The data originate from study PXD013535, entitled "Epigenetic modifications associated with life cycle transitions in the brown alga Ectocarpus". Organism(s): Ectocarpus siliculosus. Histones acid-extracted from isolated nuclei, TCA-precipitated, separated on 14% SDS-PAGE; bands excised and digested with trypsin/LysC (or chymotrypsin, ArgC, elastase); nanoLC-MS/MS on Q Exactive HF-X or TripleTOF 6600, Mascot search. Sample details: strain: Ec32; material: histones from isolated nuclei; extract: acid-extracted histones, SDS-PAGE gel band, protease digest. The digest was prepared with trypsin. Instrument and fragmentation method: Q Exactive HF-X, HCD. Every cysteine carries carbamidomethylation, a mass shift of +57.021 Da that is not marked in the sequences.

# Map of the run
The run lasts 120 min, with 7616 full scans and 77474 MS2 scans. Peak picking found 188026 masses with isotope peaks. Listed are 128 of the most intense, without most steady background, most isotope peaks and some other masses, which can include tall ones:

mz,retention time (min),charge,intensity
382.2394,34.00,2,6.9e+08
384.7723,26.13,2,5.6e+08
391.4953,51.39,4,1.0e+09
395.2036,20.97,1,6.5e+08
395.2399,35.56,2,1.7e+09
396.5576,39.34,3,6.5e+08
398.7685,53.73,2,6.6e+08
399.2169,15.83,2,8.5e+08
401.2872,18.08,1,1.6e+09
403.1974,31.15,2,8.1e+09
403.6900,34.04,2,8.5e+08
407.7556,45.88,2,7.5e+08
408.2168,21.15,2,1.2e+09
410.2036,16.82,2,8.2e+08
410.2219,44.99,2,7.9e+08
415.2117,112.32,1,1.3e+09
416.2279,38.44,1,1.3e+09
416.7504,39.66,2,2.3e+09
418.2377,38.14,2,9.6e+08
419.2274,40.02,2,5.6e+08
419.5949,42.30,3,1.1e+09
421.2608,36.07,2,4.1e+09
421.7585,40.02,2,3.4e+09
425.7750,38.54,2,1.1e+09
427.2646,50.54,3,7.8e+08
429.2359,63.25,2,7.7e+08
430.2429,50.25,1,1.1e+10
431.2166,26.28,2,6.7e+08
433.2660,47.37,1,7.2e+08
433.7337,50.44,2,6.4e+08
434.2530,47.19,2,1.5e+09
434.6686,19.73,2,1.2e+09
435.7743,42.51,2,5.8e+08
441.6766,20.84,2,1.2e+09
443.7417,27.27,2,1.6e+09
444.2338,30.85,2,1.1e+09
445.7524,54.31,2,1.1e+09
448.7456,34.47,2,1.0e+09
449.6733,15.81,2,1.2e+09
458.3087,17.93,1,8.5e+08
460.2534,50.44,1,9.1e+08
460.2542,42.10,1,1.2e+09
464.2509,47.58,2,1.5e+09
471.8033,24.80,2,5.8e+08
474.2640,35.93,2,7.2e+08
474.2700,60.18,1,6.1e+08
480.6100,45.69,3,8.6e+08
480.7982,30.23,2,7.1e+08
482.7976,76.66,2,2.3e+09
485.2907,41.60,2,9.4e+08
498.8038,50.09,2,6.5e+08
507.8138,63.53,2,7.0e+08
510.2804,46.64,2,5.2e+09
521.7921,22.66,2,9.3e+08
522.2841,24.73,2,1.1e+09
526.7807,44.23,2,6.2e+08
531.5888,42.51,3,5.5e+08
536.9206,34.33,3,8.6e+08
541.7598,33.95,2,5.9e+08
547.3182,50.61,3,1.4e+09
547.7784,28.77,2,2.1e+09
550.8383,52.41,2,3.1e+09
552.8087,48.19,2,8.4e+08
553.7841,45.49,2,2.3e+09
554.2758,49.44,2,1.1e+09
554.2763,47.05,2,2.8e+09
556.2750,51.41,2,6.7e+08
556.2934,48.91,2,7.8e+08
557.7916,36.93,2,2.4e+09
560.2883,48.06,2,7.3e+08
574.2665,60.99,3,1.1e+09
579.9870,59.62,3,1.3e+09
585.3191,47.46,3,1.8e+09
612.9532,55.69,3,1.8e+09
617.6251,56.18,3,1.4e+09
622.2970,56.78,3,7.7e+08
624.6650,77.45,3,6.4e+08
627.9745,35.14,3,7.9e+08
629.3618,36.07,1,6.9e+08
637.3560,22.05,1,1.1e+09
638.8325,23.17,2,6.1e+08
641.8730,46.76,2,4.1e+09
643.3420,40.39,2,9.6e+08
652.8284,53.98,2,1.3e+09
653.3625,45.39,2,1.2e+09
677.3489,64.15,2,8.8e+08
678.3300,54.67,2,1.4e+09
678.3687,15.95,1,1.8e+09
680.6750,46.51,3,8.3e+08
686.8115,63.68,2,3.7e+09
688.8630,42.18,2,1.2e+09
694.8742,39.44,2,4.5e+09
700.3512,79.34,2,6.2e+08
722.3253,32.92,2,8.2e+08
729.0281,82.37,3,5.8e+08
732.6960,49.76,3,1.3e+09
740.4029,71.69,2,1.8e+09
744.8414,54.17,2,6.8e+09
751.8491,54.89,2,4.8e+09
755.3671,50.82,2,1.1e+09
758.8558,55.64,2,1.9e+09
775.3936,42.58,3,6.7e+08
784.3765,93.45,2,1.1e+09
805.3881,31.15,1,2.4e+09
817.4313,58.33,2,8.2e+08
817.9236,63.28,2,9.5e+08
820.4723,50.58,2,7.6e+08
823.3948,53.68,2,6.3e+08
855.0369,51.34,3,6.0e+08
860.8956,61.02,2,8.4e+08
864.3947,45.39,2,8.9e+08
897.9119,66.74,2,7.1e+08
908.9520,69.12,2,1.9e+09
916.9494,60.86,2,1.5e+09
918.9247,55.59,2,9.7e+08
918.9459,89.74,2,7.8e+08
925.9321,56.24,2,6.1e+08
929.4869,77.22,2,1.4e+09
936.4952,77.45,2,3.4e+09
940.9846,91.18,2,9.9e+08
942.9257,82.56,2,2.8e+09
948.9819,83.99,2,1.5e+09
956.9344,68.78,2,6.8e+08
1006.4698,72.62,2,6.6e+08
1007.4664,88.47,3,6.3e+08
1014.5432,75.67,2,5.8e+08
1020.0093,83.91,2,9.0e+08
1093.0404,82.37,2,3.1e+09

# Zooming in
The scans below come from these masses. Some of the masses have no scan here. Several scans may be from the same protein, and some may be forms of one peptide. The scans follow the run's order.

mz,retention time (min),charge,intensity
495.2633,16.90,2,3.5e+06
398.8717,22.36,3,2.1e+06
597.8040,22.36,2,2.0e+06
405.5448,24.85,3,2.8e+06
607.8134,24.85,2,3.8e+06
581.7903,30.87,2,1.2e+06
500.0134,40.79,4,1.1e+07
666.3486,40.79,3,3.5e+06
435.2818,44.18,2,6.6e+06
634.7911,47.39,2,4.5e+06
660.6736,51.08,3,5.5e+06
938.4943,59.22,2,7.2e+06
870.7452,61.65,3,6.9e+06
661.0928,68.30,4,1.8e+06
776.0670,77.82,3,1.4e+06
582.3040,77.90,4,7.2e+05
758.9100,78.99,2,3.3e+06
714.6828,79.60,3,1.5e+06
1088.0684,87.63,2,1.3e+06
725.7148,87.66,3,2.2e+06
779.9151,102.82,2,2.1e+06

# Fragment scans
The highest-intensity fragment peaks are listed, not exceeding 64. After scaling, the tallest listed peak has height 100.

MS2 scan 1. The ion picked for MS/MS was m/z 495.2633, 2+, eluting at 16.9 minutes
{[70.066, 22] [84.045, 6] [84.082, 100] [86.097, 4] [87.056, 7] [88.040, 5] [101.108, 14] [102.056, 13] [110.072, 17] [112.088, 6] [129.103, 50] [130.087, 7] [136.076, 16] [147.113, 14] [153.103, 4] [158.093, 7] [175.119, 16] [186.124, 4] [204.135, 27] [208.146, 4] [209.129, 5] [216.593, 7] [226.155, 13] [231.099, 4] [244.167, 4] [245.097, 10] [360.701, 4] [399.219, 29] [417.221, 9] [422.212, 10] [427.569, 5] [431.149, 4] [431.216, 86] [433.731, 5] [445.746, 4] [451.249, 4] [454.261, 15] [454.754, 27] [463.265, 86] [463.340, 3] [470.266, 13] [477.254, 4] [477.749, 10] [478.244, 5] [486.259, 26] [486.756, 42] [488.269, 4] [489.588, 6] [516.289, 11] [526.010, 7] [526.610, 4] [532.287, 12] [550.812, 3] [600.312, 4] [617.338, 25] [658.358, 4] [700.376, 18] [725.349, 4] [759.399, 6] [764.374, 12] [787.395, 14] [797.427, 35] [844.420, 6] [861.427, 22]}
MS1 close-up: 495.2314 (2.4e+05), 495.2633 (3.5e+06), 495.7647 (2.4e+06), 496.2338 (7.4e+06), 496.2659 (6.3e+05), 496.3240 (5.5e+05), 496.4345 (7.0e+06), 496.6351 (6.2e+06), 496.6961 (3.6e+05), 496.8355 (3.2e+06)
ID: KPM[Oxidation]TVNAGR
Reliability: near certain
Protein: 60S ribosomal protein L28, putative (Esi_0168_0020, D8LGI5)
Marked peaks: [(175.119, "y1"), (417.221, "y4"), (516.289, "y5"), (617.338, "y6"), (764.374, "y7"), (861.427, "y8"), (431.216, "y8++"), (226.155, "b2"), (158.093, "y1-NH3"), (600.312, "y6-NH3"), (700.376, "y7-CH4SO"), (797.427, "y8-CH4SO"), (399.219, "y8-CH4SO++"), (422.212, "y8-H2O++"), (208.146, "b2-H2O"), (209.129, "b2-NH3"), (101.108, "a1"), (463.265, "parent-CH4SO++"), (486.259, "parent-H2O++"), (486.756, "parent-NH3++"), (70.066, "Imm-P"), (84.082, "Imm-K-NH3"), (87.056, "Imm-N"), (112.088, "Imm-R-NH3")]

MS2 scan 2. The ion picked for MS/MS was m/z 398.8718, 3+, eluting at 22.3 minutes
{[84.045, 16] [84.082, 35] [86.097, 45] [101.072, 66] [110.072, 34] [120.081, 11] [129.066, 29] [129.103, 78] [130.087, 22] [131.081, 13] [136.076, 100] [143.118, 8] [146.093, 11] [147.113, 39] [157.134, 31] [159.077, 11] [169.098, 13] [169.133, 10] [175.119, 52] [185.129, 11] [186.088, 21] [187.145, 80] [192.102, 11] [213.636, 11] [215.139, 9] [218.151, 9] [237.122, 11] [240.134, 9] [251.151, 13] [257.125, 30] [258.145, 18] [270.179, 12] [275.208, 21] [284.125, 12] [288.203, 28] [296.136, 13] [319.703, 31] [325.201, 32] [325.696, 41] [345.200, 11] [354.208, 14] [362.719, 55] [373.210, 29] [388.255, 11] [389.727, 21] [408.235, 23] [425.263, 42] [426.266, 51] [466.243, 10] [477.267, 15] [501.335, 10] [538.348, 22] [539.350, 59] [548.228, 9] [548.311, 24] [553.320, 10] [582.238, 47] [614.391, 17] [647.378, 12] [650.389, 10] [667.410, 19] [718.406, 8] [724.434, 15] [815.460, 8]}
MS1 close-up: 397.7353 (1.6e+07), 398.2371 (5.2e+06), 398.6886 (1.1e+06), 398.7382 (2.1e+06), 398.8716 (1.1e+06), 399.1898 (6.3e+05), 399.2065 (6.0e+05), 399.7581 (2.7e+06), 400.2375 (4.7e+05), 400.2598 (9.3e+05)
ID: YTDPAVASDKK
Reliability: near certain
Protein: a variant or close relative of Molecular chaperones HSP70/HSC70, HSP70 superfamily (HSP, D7FK90)
Marked peaks: [(147.113, "y1"), (275.208, "y2"), (477.267, "y4"), (548.311, "y5"), (647.378, "y6"), (718.406, "y7"), (815.460, "y8"), (408.235, "y8++"), (548.228, "b5"), (129.103, "y1-H2O"), (130.087, "y1-NH3"), (373.210, "y3-NH3"), (237.122, "a2"), (240.134, "internal-VAS-H2O"), (258.145, "internal-VAS"), (284.125, "internal-DPA"), (84.082, "Imm-K-NH3"), (136.076, "Imm-Y")]

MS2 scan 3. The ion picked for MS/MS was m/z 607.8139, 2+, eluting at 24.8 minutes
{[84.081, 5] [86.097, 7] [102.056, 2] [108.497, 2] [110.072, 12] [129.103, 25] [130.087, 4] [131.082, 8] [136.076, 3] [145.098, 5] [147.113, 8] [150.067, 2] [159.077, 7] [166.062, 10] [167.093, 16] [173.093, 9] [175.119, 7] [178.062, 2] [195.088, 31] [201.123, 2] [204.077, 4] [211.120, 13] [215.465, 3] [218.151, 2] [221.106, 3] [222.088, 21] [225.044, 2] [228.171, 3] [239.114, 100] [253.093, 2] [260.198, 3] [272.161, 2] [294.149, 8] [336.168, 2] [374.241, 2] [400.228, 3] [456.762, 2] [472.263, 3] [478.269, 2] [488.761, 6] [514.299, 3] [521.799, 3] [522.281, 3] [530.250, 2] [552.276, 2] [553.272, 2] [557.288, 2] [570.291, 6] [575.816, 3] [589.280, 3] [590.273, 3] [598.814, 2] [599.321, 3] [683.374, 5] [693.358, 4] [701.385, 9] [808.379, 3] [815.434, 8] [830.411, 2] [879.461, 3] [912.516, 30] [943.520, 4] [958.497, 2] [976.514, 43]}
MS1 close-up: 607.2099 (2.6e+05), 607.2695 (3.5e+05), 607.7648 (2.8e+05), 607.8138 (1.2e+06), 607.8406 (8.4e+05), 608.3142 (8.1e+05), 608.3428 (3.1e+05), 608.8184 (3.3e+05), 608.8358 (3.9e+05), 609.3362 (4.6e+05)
ID: THPSVSQAIM[Oxidation]K
Reliability: near certain
Protein: 60S ribosomal protein L28, putative (Esi_0168_0020, D8LGI5)
Marked peaks: [(147.113, "y1"), (294.149, "y2"), (478.269, "y4"), (693.358, "y6"), (879.461, "y8"), (976.514, "y9"), (488.761, "y9++"), (557.288, "y10++"), (239.114, "b2"), (336.168, "b3"), (129.103, "y1-H2O"), (130.087, "y1-NH3"), (912.516, "y9-CH4SO"), (958.497, "y9-H2O"), (456.762, "y9-CH4SO++"), (221.106, "b2-H2O"), (211.120, "a2"), (575.816, "parent-CH4SO++"), (598.814, "parent-H2O++"), (570.291, "internal-PSVSQA"), (84.081, "Imm-K-NH3"), (86.097, "Imm-L/I"), (110.072, "Imm-H"), (599.321, "parent-H2O++ isotope")]

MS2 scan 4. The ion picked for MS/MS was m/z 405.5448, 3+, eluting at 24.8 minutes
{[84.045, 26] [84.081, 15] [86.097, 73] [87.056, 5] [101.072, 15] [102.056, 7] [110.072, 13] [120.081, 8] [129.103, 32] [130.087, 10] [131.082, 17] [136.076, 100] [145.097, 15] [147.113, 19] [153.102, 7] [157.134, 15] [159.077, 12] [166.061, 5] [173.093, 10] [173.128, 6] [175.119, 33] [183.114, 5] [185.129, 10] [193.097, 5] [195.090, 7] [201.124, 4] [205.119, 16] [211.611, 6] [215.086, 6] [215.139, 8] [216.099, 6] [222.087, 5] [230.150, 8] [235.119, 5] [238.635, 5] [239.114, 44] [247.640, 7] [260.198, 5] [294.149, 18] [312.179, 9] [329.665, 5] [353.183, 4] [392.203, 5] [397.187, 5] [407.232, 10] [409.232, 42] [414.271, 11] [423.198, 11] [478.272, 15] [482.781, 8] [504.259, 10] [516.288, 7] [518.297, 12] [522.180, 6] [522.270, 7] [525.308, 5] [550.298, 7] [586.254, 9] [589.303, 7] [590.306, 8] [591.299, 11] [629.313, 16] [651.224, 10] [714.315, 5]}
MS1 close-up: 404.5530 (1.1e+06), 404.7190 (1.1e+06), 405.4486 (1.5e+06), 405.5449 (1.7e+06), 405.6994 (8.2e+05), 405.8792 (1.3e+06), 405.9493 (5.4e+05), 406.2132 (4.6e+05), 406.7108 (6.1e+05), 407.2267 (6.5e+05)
Same neutral mass as scan 3, in a different charge state and at about the same time. The peaks in common include that scan's b2, y1, y2 and y4.
ID: THPSVSQAIM[Oxidation]K
Reliability: near certain
Protein: 60S ribosomal protein L28, putative (Esi_0168_0020, D8LGI5)
Marked peaks: [(147.113, "y1"), (294.149, "y2"), (407.232, "y3"), (478.272, "y4"), (239.114, "b2"), (423.198, "b4"), (522.270, "b5"), (129.103, "y1-H2O"), (130.087, "y1-NH3"), (230.150, "y2-CH4SO"), (414.271, "y4-CH4SO"), (589.303, "y5-NH3"), (504.259, "b5-H2O"), (84.045, "Imm-Q-NH3"), (84.081, "Imm-K-NH3"), (86.097, "Imm-L/I"), (101.072, "Imm-Q"), (110.072, "Imm-H")]

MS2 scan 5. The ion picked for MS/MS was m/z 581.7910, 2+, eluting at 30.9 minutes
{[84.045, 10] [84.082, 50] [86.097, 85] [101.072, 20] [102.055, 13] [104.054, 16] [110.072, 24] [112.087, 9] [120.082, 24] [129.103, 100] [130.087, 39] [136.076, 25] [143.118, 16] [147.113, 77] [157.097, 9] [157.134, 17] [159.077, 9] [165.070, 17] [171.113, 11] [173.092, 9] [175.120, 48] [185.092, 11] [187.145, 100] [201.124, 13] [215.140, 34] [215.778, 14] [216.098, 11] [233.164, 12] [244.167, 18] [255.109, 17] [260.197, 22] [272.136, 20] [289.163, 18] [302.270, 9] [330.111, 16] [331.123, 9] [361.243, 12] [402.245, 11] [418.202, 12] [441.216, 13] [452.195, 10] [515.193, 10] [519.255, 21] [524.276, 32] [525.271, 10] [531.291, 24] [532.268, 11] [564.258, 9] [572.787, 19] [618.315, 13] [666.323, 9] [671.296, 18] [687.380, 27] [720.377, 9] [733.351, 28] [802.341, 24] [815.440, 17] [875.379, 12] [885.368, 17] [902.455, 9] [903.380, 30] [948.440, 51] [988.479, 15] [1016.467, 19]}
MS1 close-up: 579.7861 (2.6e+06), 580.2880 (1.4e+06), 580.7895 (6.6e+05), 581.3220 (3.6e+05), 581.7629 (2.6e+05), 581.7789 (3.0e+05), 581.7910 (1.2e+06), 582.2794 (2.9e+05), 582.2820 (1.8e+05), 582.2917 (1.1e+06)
ID: DRPCAAMTLK
Reliability: near certain
Protein: 60S ribosomal protein L28, putative (Esi_0168_0020, D8LGI5)
Marked peaks: [(147.113, "y1"), (260.197, "y2"), (361.243, "y3"), (524.276, "y9++"), (272.136, "b2"), (671.296, "b6"), (802.341, "b7"), (903.380, "b8"), (452.195, "b8++"), (1016.467, "b9"), (129.103, "y1-H2O"), (130.087, "y1-NH3"), (255.109, "b2-NH3"), (885.368, "b8-H2O"), (572.787, "parent-H2O++"), (84.082, "Imm-K-NH3"), (86.097, "Imm-L/I"), (104.054, "Imm-M"), (112.087, "Imm-R-NH3")]

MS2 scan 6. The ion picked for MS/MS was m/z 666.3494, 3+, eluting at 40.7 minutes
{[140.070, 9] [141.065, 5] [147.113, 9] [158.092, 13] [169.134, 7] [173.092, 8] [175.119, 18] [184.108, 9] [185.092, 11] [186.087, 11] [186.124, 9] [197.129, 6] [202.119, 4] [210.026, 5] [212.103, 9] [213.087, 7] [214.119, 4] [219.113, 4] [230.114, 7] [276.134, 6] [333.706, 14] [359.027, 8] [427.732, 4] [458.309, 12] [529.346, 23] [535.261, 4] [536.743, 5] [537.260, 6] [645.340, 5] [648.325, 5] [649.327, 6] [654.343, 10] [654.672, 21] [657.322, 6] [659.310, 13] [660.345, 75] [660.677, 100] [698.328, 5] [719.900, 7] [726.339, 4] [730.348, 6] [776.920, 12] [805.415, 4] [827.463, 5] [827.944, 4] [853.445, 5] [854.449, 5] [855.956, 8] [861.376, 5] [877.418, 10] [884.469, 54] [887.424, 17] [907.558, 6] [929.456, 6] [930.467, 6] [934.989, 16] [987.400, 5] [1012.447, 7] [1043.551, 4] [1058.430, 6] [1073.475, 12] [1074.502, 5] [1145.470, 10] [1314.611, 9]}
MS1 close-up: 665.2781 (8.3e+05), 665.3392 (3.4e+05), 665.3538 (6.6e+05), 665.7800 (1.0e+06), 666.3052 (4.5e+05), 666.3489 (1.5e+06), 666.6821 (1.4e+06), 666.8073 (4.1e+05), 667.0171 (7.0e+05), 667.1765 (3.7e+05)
ID: QTGGTNYRPDLQHAALVR
Reliability: near certain
Protein: 60S ribosomal protein L28, putative (Esi_0168_0020, D8LGI5)
Marked peaks: [(175.119, "y1"), (458.309, "y4"), (529.346, "y5"), (333.706, "y6++"), (719.900, "y12++"), (776.920, "y13++"), (855.956, "y15++"), (884.469, "y16++"), (934.989, "y17++"), (230.114, "b2"), (158.092, "y1-NH3"), (212.103, "b2-H2O"), (213.087, "b2-NH3"), (1073.475, "b10-NH3"), (536.743, "b10-H2O++"), (1314.611, "b12-NH3"), (657.322, "b12-H2O++"), (726.339, "b13-NH3++"), (202.119, "a2"), (660.345, "parent-H2O+++"), (660.677, "parent-NH3+++"), (535.261, "internal-TNYR")]

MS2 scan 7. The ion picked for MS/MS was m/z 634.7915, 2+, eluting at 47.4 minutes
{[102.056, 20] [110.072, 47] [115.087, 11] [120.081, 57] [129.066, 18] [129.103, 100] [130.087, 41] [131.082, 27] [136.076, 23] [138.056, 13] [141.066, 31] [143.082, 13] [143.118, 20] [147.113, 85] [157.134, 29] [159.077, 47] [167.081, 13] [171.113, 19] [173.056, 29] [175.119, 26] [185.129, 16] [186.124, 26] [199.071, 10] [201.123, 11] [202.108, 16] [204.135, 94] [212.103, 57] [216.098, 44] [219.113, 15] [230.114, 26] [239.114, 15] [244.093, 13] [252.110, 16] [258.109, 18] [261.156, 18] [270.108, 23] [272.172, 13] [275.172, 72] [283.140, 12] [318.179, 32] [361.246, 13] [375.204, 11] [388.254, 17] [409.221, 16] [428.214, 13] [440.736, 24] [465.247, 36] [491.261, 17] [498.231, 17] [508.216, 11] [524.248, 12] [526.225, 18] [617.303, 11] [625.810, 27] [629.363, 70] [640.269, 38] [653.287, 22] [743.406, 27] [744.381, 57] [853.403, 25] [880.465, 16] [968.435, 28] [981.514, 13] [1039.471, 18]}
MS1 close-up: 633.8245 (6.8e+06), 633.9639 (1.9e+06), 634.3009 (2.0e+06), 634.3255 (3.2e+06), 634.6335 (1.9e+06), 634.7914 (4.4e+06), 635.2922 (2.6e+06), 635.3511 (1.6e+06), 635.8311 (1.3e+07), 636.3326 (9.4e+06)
ID: ASAADSLEDYAR
Reliability: near certain
Protein: Uncharacterized protein (Esi_0504_0010, D7G3D0)
Marked peaks: [(175.119, "y1"), (409.221, "y3"), (524.248, "y4"), (653.287, "y5"), (853.403, "y7"), (968.435, "y8"), (1039.471, "y9"), (159.077, "b2"), (230.114, "b3"), (141.066, "b2-H2O"), (212.103, "b3-H2O"), (283.140, "b4-H2O"), (131.082, "a2"), (258.109, "internal-AAD"), (102.056, "Imm-E"), (136.076, "Imm-Y")]

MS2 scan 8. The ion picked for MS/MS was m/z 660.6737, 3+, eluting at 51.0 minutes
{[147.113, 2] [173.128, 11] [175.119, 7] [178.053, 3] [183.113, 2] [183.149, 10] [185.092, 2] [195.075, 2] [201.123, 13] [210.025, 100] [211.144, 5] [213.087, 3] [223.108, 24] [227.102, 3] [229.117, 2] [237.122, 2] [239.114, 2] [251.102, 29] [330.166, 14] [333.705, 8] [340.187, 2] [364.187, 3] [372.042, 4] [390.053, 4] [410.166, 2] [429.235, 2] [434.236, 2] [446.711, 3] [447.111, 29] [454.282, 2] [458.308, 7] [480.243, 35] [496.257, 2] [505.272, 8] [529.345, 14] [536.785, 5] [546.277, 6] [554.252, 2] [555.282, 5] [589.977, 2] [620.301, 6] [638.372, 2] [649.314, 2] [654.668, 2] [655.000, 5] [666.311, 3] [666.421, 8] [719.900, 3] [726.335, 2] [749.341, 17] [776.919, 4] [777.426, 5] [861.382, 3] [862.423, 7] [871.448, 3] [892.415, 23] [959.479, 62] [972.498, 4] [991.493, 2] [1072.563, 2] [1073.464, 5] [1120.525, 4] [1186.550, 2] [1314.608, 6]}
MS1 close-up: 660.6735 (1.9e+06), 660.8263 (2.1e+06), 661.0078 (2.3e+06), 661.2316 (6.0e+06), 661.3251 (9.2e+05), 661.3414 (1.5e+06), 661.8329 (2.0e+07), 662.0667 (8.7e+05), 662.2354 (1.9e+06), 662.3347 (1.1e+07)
Compared with scan 6, the neutral mass is about 17.03 Da lighter. Recurring here: that scan's y1, y4, y5, y6++, y12++ and y13++. Moved by the same mass: scan 6's b2 to 213.087.
ID: [Gln->pyro-Glu]-QTGGTNYRPDLQHAALVR
Reliability: near certain
Protein: 60S ribosomal protein L28, putative (Esi_0168_0020, D8LGI5)
Marked peaks: [(175.119, "y1"), (458.308, "y4"), (529.345, "y5"), (333.705, "y6++"), (454.282, "y8++"), (638.372, "y11++"), (719.900, "y12++"), (776.919, "y13++"), (589.977, "y16+++"), (213.087, "b2"), (861.382, "b8"), (1073.464, "b10"), (1186.550, "b11"), (1314.608, "b12"), (726.335, "b13++"), (195.075, "b2-H2O"), (410.166, "b5-H2O"), (185.092, "a2"), (654.668, "parent-H2O+++"), (655.000, "parent-NH3+++"), (777.426, "y13++ isotope")]

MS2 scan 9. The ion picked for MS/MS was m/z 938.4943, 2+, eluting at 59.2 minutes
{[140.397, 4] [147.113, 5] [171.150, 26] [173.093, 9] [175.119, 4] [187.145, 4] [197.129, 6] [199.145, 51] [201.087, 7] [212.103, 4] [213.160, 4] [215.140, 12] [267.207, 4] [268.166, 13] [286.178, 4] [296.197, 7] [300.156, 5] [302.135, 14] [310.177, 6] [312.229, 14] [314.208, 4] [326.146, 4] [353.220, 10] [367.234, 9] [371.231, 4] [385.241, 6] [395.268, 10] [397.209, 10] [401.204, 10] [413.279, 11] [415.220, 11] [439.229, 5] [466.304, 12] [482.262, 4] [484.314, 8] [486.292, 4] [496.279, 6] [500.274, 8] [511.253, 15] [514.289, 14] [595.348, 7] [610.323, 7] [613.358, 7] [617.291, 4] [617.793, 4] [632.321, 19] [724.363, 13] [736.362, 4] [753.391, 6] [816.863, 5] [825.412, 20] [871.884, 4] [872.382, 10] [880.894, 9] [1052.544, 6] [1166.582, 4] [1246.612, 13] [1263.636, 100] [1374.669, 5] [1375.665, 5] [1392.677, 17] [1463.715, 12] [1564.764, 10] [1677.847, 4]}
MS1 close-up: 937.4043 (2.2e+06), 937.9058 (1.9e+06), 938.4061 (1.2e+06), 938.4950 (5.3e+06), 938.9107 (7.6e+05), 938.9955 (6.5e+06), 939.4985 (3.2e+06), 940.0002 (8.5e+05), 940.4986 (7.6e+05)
ID: VVLTAEPNNLTNVNSYK
Reliability: near certain
Protein: 60S ribosomal protein L28, putative (Esi_0168_0020, D8LGI5)
Marked peaks: [(147.113, "y1"), (310.177, "y2"), (397.209, "y3"), (511.253, "y4"), (610.323, "y5"), (724.363, "y6"), (825.412, "y7"), (1052.544, "y9"), (1166.582, "y10"), (1263.636, "y11"), (632.321, "y11++"), (1392.677, "y12"), (1463.715, "y13"), (1564.764, "y14"), (1677.847, "y15"), (199.145, "b2"), (312.229, "b3"), (413.279, "b4"), (484.314, "b5"), (613.358, "b6"), (1246.612, "y11-NH3"), (1374.669, "y12-H2O"), (395.268, "b4-H2O"), (466.304, "b5-H2O"), (595.348, "b6-H2O"), (171.150, "a2"), (173.093, "internal-TA"), (187.145, "internal-LT-CO"), (197.129, "internal-LT-H2O"), (201.087, "internal-AE"), (212.103, "internal-PN"), (213.160, "internal-VL"), (215.140, "internal-LT"), (268.166, "internal-LTA-H2O"), (286.178, "internal-LTA"), (296.197, "internal-VLT-H2O"), (302.135, "internal-TAE"), (314.208, "internal-VLT"), (326.146, "internal-PNN"), (415.220, "internal-LTAE"), (439.229, "internal-PNNL"), (1375.665, "y12-H2O isotope")]

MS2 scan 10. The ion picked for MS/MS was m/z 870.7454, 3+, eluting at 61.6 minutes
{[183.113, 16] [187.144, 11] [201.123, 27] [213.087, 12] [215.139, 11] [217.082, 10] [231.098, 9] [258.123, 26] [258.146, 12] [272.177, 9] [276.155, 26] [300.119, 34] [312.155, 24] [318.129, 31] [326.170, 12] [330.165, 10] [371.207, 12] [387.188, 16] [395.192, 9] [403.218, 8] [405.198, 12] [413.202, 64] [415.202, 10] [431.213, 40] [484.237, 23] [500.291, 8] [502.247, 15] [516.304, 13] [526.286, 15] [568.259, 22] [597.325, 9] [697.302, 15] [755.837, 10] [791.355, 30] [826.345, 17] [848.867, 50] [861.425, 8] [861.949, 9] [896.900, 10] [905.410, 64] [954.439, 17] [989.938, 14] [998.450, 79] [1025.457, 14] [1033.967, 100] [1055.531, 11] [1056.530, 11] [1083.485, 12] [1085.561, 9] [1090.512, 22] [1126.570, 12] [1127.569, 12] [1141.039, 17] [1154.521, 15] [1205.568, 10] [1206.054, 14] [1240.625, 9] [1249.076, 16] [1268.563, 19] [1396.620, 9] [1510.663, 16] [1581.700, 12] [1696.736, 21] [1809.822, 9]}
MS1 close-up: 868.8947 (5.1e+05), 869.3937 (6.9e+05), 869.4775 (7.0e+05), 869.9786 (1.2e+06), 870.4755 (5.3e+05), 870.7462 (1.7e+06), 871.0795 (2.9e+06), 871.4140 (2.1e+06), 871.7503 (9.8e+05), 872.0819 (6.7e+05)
ID: ISETIAWLDANQNAEKEEYEEK
Reliability: near certain
Protein: a variant or close relative of Molecular chaperones HSP70/HSC70, HSP70 superfamily (HSP, D7FK90)
Marked peaks: [(276.155, "y2"), (405.198, "y3"), (568.259, "y4"), (697.302, "y5"), (826.345, "y6"), (954.439, "y7"), (1083.485, "y8"), (1154.521, "y9"), (1268.563, "y10"), (1396.620, "y11"), (1510.663, "y12"), (755.837, "y12++"), (1581.700, "y13"), (791.355, "y13++"), (1696.736, "y14"), (848.867, "y14++"), (1809.822, "y15"), (905.410, "y15++"), (998.450, "y16++"), (1033.967, "y17++"), (1090.512, "y18++"), (1141.039, "y19++"), (1249.076, "y21++"), (201.123, "b2"), (330.165, "b3"), (431.213, "b4"), (258.146, "y2-H2O"), (387.188, "y3-H2O"), (896.900, "y15-NH3++"), (989.938, "y16-NH3++"), (1025.457, "y17-NH3++"), (183.113, "b2-H2O"), (312.155, "b3-H2O"), (413.202, "b4-H2O"), (526.286, "b5-H2O"), (597.325, "b6-H2O"), (403.218, "a4"), (187.144, "internal-TI-CO"), (213.087, "internal-ET-H2O"), (215.139, "internal-TI"), (217.082, "internal-SE"), (231.098, "internal-ET"), (258.123, "internal-AW"), (300.119, "internal-SET-H2O"), (318.129, "internal-SET"), (371.207, "internal-IAW")]

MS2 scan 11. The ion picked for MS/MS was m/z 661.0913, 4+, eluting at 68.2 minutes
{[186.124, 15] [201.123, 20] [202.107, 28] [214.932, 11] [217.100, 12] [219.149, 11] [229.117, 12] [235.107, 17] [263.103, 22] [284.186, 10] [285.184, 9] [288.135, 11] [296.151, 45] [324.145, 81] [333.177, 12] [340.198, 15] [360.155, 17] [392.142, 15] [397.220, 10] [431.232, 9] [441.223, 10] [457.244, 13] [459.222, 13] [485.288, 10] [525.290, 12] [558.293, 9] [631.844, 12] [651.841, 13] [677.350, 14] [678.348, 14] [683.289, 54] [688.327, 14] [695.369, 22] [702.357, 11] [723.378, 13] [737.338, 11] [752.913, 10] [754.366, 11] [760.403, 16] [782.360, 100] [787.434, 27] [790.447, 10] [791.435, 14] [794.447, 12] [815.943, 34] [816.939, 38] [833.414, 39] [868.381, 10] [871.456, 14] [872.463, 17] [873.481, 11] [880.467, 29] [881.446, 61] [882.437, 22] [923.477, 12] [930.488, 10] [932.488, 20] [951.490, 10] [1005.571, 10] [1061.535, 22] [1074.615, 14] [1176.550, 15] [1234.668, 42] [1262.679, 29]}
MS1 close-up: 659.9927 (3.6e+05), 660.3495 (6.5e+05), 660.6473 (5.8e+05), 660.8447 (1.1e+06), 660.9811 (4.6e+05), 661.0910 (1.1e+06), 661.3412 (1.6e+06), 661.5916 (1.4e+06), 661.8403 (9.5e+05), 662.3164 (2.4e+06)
ID: HWPFDVVEGPGGKPTIEVSFKGEK via the M+1 peak
Reliability: near certain
Protein: a variant or close relative of Molecular chaperones HSP70/HSC70, HSP70 superfamily (HSP, D7FK90)
Marked peaks: [(333.177, "y3"), (695.369, "y6"), (794.447, "y7"), (923.477, "y8"), (1234.668, "y11"), (787.434, "y15++"), (525.290, "y15+++"), (815.943, "y16++"), (880.467, "y17++"), (324.145, "b2"), (683.289, "b5"), (782.360, "b6"), (441.223, "b7++"), (678.348, "b19+++"), (871.456, "y17-H2O++"), (296.151, "a2"), (754.366, "a6"), (186.124, "internal-GK"), (201.123, "internal-VE-CO"), (229.117, "internal-VE"), (235.107, "internal-SF"), (263.103, "internal-FD"), (340.198, "internal-PGGK"), (360.155, "internal-PFD"), (459.222, "internal-PFDV"), (558.293, "internal-PFDVV")]

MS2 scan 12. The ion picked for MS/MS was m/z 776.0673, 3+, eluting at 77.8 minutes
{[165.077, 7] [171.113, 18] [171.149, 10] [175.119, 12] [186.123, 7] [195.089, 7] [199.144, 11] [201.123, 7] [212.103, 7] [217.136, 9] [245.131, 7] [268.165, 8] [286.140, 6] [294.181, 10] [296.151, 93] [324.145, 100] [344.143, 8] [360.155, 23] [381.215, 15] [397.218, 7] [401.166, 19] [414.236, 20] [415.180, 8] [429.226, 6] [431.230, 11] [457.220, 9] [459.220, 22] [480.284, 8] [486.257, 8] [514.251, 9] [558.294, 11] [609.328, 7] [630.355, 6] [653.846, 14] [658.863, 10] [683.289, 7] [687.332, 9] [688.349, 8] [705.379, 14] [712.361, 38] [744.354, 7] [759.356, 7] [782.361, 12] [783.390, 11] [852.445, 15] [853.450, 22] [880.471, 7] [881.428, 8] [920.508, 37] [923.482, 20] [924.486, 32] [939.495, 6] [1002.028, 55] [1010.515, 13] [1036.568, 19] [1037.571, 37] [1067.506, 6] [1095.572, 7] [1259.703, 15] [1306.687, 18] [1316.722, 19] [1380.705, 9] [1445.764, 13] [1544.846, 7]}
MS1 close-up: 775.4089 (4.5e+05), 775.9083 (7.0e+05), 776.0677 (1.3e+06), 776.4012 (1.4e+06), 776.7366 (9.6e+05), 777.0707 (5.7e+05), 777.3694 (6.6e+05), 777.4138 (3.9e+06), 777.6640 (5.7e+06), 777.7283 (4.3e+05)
ID: HWPFDVVEGPGGKPTIEVSFK
Reliability: near certain
Protein: a variant or close relative of Molecular chaperones HSP70/HSC70, HSP70 superfamily (HSP, D7FK90)
Marked peaks: [(294.181, "y2"), (381.215, "y3"), (480.284, "y4"), (609.328, "y5"), (920.508, "y8"), (1259.703, "y12"), (630.355, "y12++"), (1316.722, "y13"), (658.863, "y13++"), (1445.764, "y14"), (1544.846, "y15"), (1002.028, "y19++"), (324.145, "b2"), (683.289, "b5"), (782.361, "b6"), (881.428, "b7"), (1067.506, "b9"), (705.379, "y6-NH3"), (296.151, "a2"), (171.149, "internal-VV-CO"), (186.123, "internal-GK"), (199.144, "internal-VV"), (212.103, "internal-GPG"), (217.136, "internal-PF-CO"), (245.131, "internal-PF"), (360.155, "internal-PFD"), (459.220, "internal-PFDV"), (558.294, "internal-PFDVV"), (687.332, "internal-PFDVVE")]
Probable second peptide in the scan: AVDDILAFSAGETIK, charge 2, m/z 775.41; its peaks: b2 171.113, b3 286.140, b4 401.166, b5 514.251, y8 852.445, y9 923.482, y10 1036.568

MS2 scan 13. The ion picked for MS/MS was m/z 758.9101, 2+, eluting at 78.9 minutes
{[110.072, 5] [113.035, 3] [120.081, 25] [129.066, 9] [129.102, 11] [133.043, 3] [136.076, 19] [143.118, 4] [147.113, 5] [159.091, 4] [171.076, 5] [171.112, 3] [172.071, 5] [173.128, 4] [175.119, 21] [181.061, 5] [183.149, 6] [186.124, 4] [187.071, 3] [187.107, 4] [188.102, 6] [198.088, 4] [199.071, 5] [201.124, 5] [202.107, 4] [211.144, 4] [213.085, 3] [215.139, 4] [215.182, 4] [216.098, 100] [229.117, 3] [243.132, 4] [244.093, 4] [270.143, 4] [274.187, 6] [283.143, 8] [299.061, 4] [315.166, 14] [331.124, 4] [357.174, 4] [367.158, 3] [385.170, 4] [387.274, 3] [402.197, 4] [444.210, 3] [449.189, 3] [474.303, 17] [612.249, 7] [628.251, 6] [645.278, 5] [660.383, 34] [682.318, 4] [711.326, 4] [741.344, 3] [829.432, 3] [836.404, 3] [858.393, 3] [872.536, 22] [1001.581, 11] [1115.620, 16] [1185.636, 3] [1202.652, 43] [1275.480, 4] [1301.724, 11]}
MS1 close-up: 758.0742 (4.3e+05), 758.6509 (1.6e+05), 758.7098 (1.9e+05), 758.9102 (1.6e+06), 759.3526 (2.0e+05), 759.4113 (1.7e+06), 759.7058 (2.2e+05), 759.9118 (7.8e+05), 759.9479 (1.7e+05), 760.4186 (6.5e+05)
ID: TNVSNELVWSLVR
Reliability: near certain
Protein: 60S ribosomal protein L28, putative (Esi_0168_0020, D8LGI5)
Marked peaks: [(175.119, "y1"), (274.187, "y2"), (387.274, "y3"), (474.303, "y4"), (660.383, "y5"), (872.536, "y7"), (1001.581, "y8"), (1115.620, "y9"), (1202.652, "y10"), (1301.724, "y11"), (216.098, "b2"), (315.166, "b3"), (402.197, "b4"), (645.278, "b6"), (1185.636, "y10-NH3"), (198.088, "b2-H2O"), (199.071, "b2-NH3"), (385.170, "b4-NH3"), (628.251, "b6-NH3"), (741.344, "b7-NH3"), (188.102, "a2"), (173.128, "internal-SL-CO"), (187.107, "internal-VS"), (201.124, "internal-SL"), (215.139, "internal-EL-CO"), (243.132, "internal-EL"), (244.093, "internal-NE"), (331.124, "internal-SNE"), (357.174, "internal-NEL"), (444.210, "internal-SNEL"), (159.091, "Imm-W")]

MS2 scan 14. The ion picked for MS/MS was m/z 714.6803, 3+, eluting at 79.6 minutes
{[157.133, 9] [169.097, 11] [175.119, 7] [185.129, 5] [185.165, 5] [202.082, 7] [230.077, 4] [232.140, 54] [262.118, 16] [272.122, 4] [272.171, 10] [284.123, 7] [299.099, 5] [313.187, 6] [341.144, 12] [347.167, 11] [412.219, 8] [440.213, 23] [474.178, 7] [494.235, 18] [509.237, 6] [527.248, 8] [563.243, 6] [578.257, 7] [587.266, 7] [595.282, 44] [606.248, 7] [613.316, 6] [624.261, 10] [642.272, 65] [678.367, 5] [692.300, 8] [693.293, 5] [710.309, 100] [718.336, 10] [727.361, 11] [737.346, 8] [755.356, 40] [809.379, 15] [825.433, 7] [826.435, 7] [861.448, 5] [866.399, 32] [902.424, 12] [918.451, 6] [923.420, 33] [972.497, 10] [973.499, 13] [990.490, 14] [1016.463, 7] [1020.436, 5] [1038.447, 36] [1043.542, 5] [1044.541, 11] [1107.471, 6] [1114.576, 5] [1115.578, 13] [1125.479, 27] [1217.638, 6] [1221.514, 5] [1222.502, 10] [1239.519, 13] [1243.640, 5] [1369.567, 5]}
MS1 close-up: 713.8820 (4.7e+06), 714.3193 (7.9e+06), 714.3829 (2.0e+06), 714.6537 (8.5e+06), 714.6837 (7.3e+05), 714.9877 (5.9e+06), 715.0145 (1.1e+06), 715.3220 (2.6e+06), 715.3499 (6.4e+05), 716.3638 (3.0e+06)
ID: SLRDIFEEYATVNADDVGK
Reliability: toss-up
Protein: Uncharacterized protein (Esi_0504_0010, D7G3D0), if the peptide is right
Marked peaks: [(718.336, "y7"), (918.451, "y9"), (861.448, "b7"), (990.490, "b8"), (587.266, "y6-NH3"), (972.497, "b8-H2O")]

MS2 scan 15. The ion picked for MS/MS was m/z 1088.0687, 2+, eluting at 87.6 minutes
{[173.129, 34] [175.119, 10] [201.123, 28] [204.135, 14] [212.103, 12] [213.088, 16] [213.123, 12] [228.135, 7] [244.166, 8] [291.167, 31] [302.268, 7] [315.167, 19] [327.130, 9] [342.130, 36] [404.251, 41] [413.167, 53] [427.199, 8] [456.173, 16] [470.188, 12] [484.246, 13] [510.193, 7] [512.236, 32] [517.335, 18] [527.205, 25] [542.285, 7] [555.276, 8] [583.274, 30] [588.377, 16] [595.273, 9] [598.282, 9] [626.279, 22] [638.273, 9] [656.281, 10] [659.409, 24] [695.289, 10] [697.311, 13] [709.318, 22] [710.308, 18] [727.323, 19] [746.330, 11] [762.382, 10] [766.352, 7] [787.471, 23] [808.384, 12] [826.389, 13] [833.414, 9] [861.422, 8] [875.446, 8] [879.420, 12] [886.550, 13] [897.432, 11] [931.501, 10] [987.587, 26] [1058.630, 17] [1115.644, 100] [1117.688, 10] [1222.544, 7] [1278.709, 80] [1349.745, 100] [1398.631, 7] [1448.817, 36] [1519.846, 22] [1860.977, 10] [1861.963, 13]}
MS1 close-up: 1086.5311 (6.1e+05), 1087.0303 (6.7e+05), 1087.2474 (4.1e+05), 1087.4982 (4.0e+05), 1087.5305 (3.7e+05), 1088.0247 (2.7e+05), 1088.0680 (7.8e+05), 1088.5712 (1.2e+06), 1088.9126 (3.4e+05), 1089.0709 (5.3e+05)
ID: SINPDEAVAYGATVQAAILSGK
Reliability: near certain
Protein: a variant or close relative of Molecular chaperones HSP70/HSC70, HSP70 superfamily (HSP, D7FK90)
Marked peaks: [(204.135, "y2"), (291.167, "y3"), (404.251, "y4"), (517.335, "y5"), (588.377, "y6"), (659.409, "y7"), (787.471, "y8"), (987.587, "y10"), (1058.630, "y11"), (1115.644, "y12"), (1278.709, "y13"), (1349.745, "y14"), (1448.817, "y15"), (1519.846, "y16"), (1860.977, "y19"), (201.123, "b2"), (315.167, "b3"), (727.323, "b7"), (826.389, "b8"), (897.432, "b9"), (638.273, "b6-H2O"), (709.318, "b7-H2O"), (710.308, "b7-NH3"), (808.384, "b8-H2O"), (879.420, "b9-H2O"), (173.129, "a2"), (212.103, "internal-NP"), (213.088, "internal-PD"), (228.135, "internal-IN"), (327.130, "internal-NPD"), (342.130, "internal-PDE"), (413.167, "internal-PDEA"), (456.173, "internal-NPDE"), (512.236, "internal-PDEAV"), (583.274, "internal-PDEAVA")]

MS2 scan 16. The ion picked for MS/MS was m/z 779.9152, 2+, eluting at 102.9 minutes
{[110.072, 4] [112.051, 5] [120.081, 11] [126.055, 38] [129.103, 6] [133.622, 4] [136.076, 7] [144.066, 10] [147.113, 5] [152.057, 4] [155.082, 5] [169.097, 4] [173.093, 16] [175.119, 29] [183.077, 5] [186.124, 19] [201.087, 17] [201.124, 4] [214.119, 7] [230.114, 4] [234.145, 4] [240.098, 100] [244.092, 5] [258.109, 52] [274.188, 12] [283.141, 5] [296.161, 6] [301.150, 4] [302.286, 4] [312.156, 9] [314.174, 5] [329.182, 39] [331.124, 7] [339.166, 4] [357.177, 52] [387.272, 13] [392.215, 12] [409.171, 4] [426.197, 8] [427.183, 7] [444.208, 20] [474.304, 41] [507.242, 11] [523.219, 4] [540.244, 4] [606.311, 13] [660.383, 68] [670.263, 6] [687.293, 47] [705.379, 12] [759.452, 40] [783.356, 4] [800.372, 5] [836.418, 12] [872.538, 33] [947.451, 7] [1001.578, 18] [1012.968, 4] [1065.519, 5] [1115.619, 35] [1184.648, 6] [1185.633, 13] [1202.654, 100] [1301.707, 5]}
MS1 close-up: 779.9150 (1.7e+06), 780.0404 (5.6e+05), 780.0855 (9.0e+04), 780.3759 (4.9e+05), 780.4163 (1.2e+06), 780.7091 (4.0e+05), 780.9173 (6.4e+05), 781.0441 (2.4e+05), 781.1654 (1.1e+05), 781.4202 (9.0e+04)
Against scan 13, the neutral mass is about 42.01 Da heavier. The peaks in common include that scan's y2, y3, y4, y5, y7, y8, y9 and y10. Moved by the same mass: that scan's b2 to 258.109, b3 to 357.177, b4 to 444.208, b6 to 687.293.
ID: [Acetyl]-TNVSNELVWSLVR
Reliability: near certain
Protein: 60S ribosomal protein L28, putative (Esi_0168_0020, D8LGI5)
Marked peaks: [(175.119, "y1"), (274.188, "y2"), (387.272, "y3"), (474.304, "y4"), (660.383, "y5"), (759.452, "y6"), (872.538, "y7"), (1001.578, "y8"), (1115.619, "y9"), (1202.654, "y10"), (144.066, "b1"), (258.109, "b2"), (357.177, "b3"), (444.208, "b4"), (687.293, "b6"), (800.372, "b7"), (1184.648, "y10-H2O"), (1185.633, "y10-NH3"), (240.098, "b2-H2O"), (339.166, "b3-H2O"), (426.197, "b4-H2O"), (427.183, "b4-NH3"), (540.244, "b5-H2O"), (670.263, "b6-NH3"), (783.356, "b7-NH3"), (230.114, "a2"), (329.182, "a3"), (186.124, "internal-NV-CO"), (201.124, "internal-SL"), (214.119, "internal-NV"), (244.092, "internal-NE"), (283.141, "internal-NVS-H2O"), (301.150, "internal-NVS"), (331.124, "internal-SNE")]
Probable second peptide in the scan: EALMTTVHAM[Oxidation]TATQMVVDGTSK, charge 3, m/z 780.04; its peaks: y1 147.113, b2 201.087, y2 234.145, b3 314.174, y4 392.215, y5 507.242, y6 606.311, y7 705.379, y8 836.418, y10 1065.519

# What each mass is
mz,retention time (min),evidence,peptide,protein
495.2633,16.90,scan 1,KPM[Oxidation]TVNAGR,"60S ribosomal protein L28, putative (D8LGI5)"
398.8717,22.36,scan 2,YTDPAVASDKK,a variant or close relative of HSP
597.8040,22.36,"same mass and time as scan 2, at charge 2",YTDPAVASDKK,a variant or close relative of HSP
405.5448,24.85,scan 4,THPSVSQAIM[Oxidation]K,"60S ribosomal protein L28, putative (D8LGI5)"
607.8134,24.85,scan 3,THPSVSQAIM[Oxidation]K,"60S ribosomal protein L28, putative (D8LGI5)"
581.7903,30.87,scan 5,DRPCAAMTLK,"60S ribosomal protein L28, putative (D8LGI5)"
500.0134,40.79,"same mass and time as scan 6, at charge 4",QTGGTNYRPDLQHAALVR,"60S ribosomal protein L28, putative (D8LGI5)"
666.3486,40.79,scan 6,QTGGTNYRPDLQHAALVR,"60S ribosomal protein L28, putative (D8LGI5)"
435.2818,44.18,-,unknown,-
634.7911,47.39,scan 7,ASAADSLEDYAR,Uncharacterized protein (D7G3D0)
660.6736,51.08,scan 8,[Gln->pyro-Glu]-QTGGTNYRPDLQHAALVR,"60S ribosomal protein L28, putative (D8LGI5)"
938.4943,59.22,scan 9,VVLTAEPNNLTNVNSYK,"60S ribosomal protein L28, putative (D8LGI5)"
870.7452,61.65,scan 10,ISETIAWLDANQNAEKEEYEEK,a variant or close relative of HSP
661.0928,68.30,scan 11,HWPFDVVEGPGGKPTIEVSFKGEK via the M+1 peak,a variant or close relative of HSP
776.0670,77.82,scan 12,HWPFDVVEGPGGKPTIEVSFK,a variant or close relative of HSP
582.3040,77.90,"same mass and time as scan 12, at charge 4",HWPFDVVEGPGGKPTIEVSFK,a variant or close relative of HSP
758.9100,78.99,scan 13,TNVSNELVWSLVR,"60S ribosomal protein L28, putative (D8LGI5)"
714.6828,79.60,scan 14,SLRDIFEEYATVNADDVGK (uncertain),"Uncharacterized protein (D7G3D0), if the peptide is right"
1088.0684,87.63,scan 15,SINPDEAVAYGATVQAAILSGK,a variant or close relative of HSP
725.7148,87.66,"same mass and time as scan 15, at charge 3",SINPDEAVAYGATVQAAILSGK,a variant or close relative of HSP
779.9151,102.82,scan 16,[Acetyl]-TNVSNELVWSLVR,"60S ribosomal protein L28, putative (D8LGI5)"

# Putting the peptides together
- Scans 1, 3, 4, 5, 6, 8, 9, 13 and 16: 6 peptides of 60S ribosomal protein L28, putative (Esi_0168_0020, D8LGI5). These scans cover residues 2-14, 33-49, 69-78, 98-126 and 142-150 of its 157 residues.
- Scans 2, 10, 11, 12 and 15: 5 peptides of Molecular chaperones HSP70/HSC70, HSP70 superfamily (HSP, D7FK90) or of its close relatives.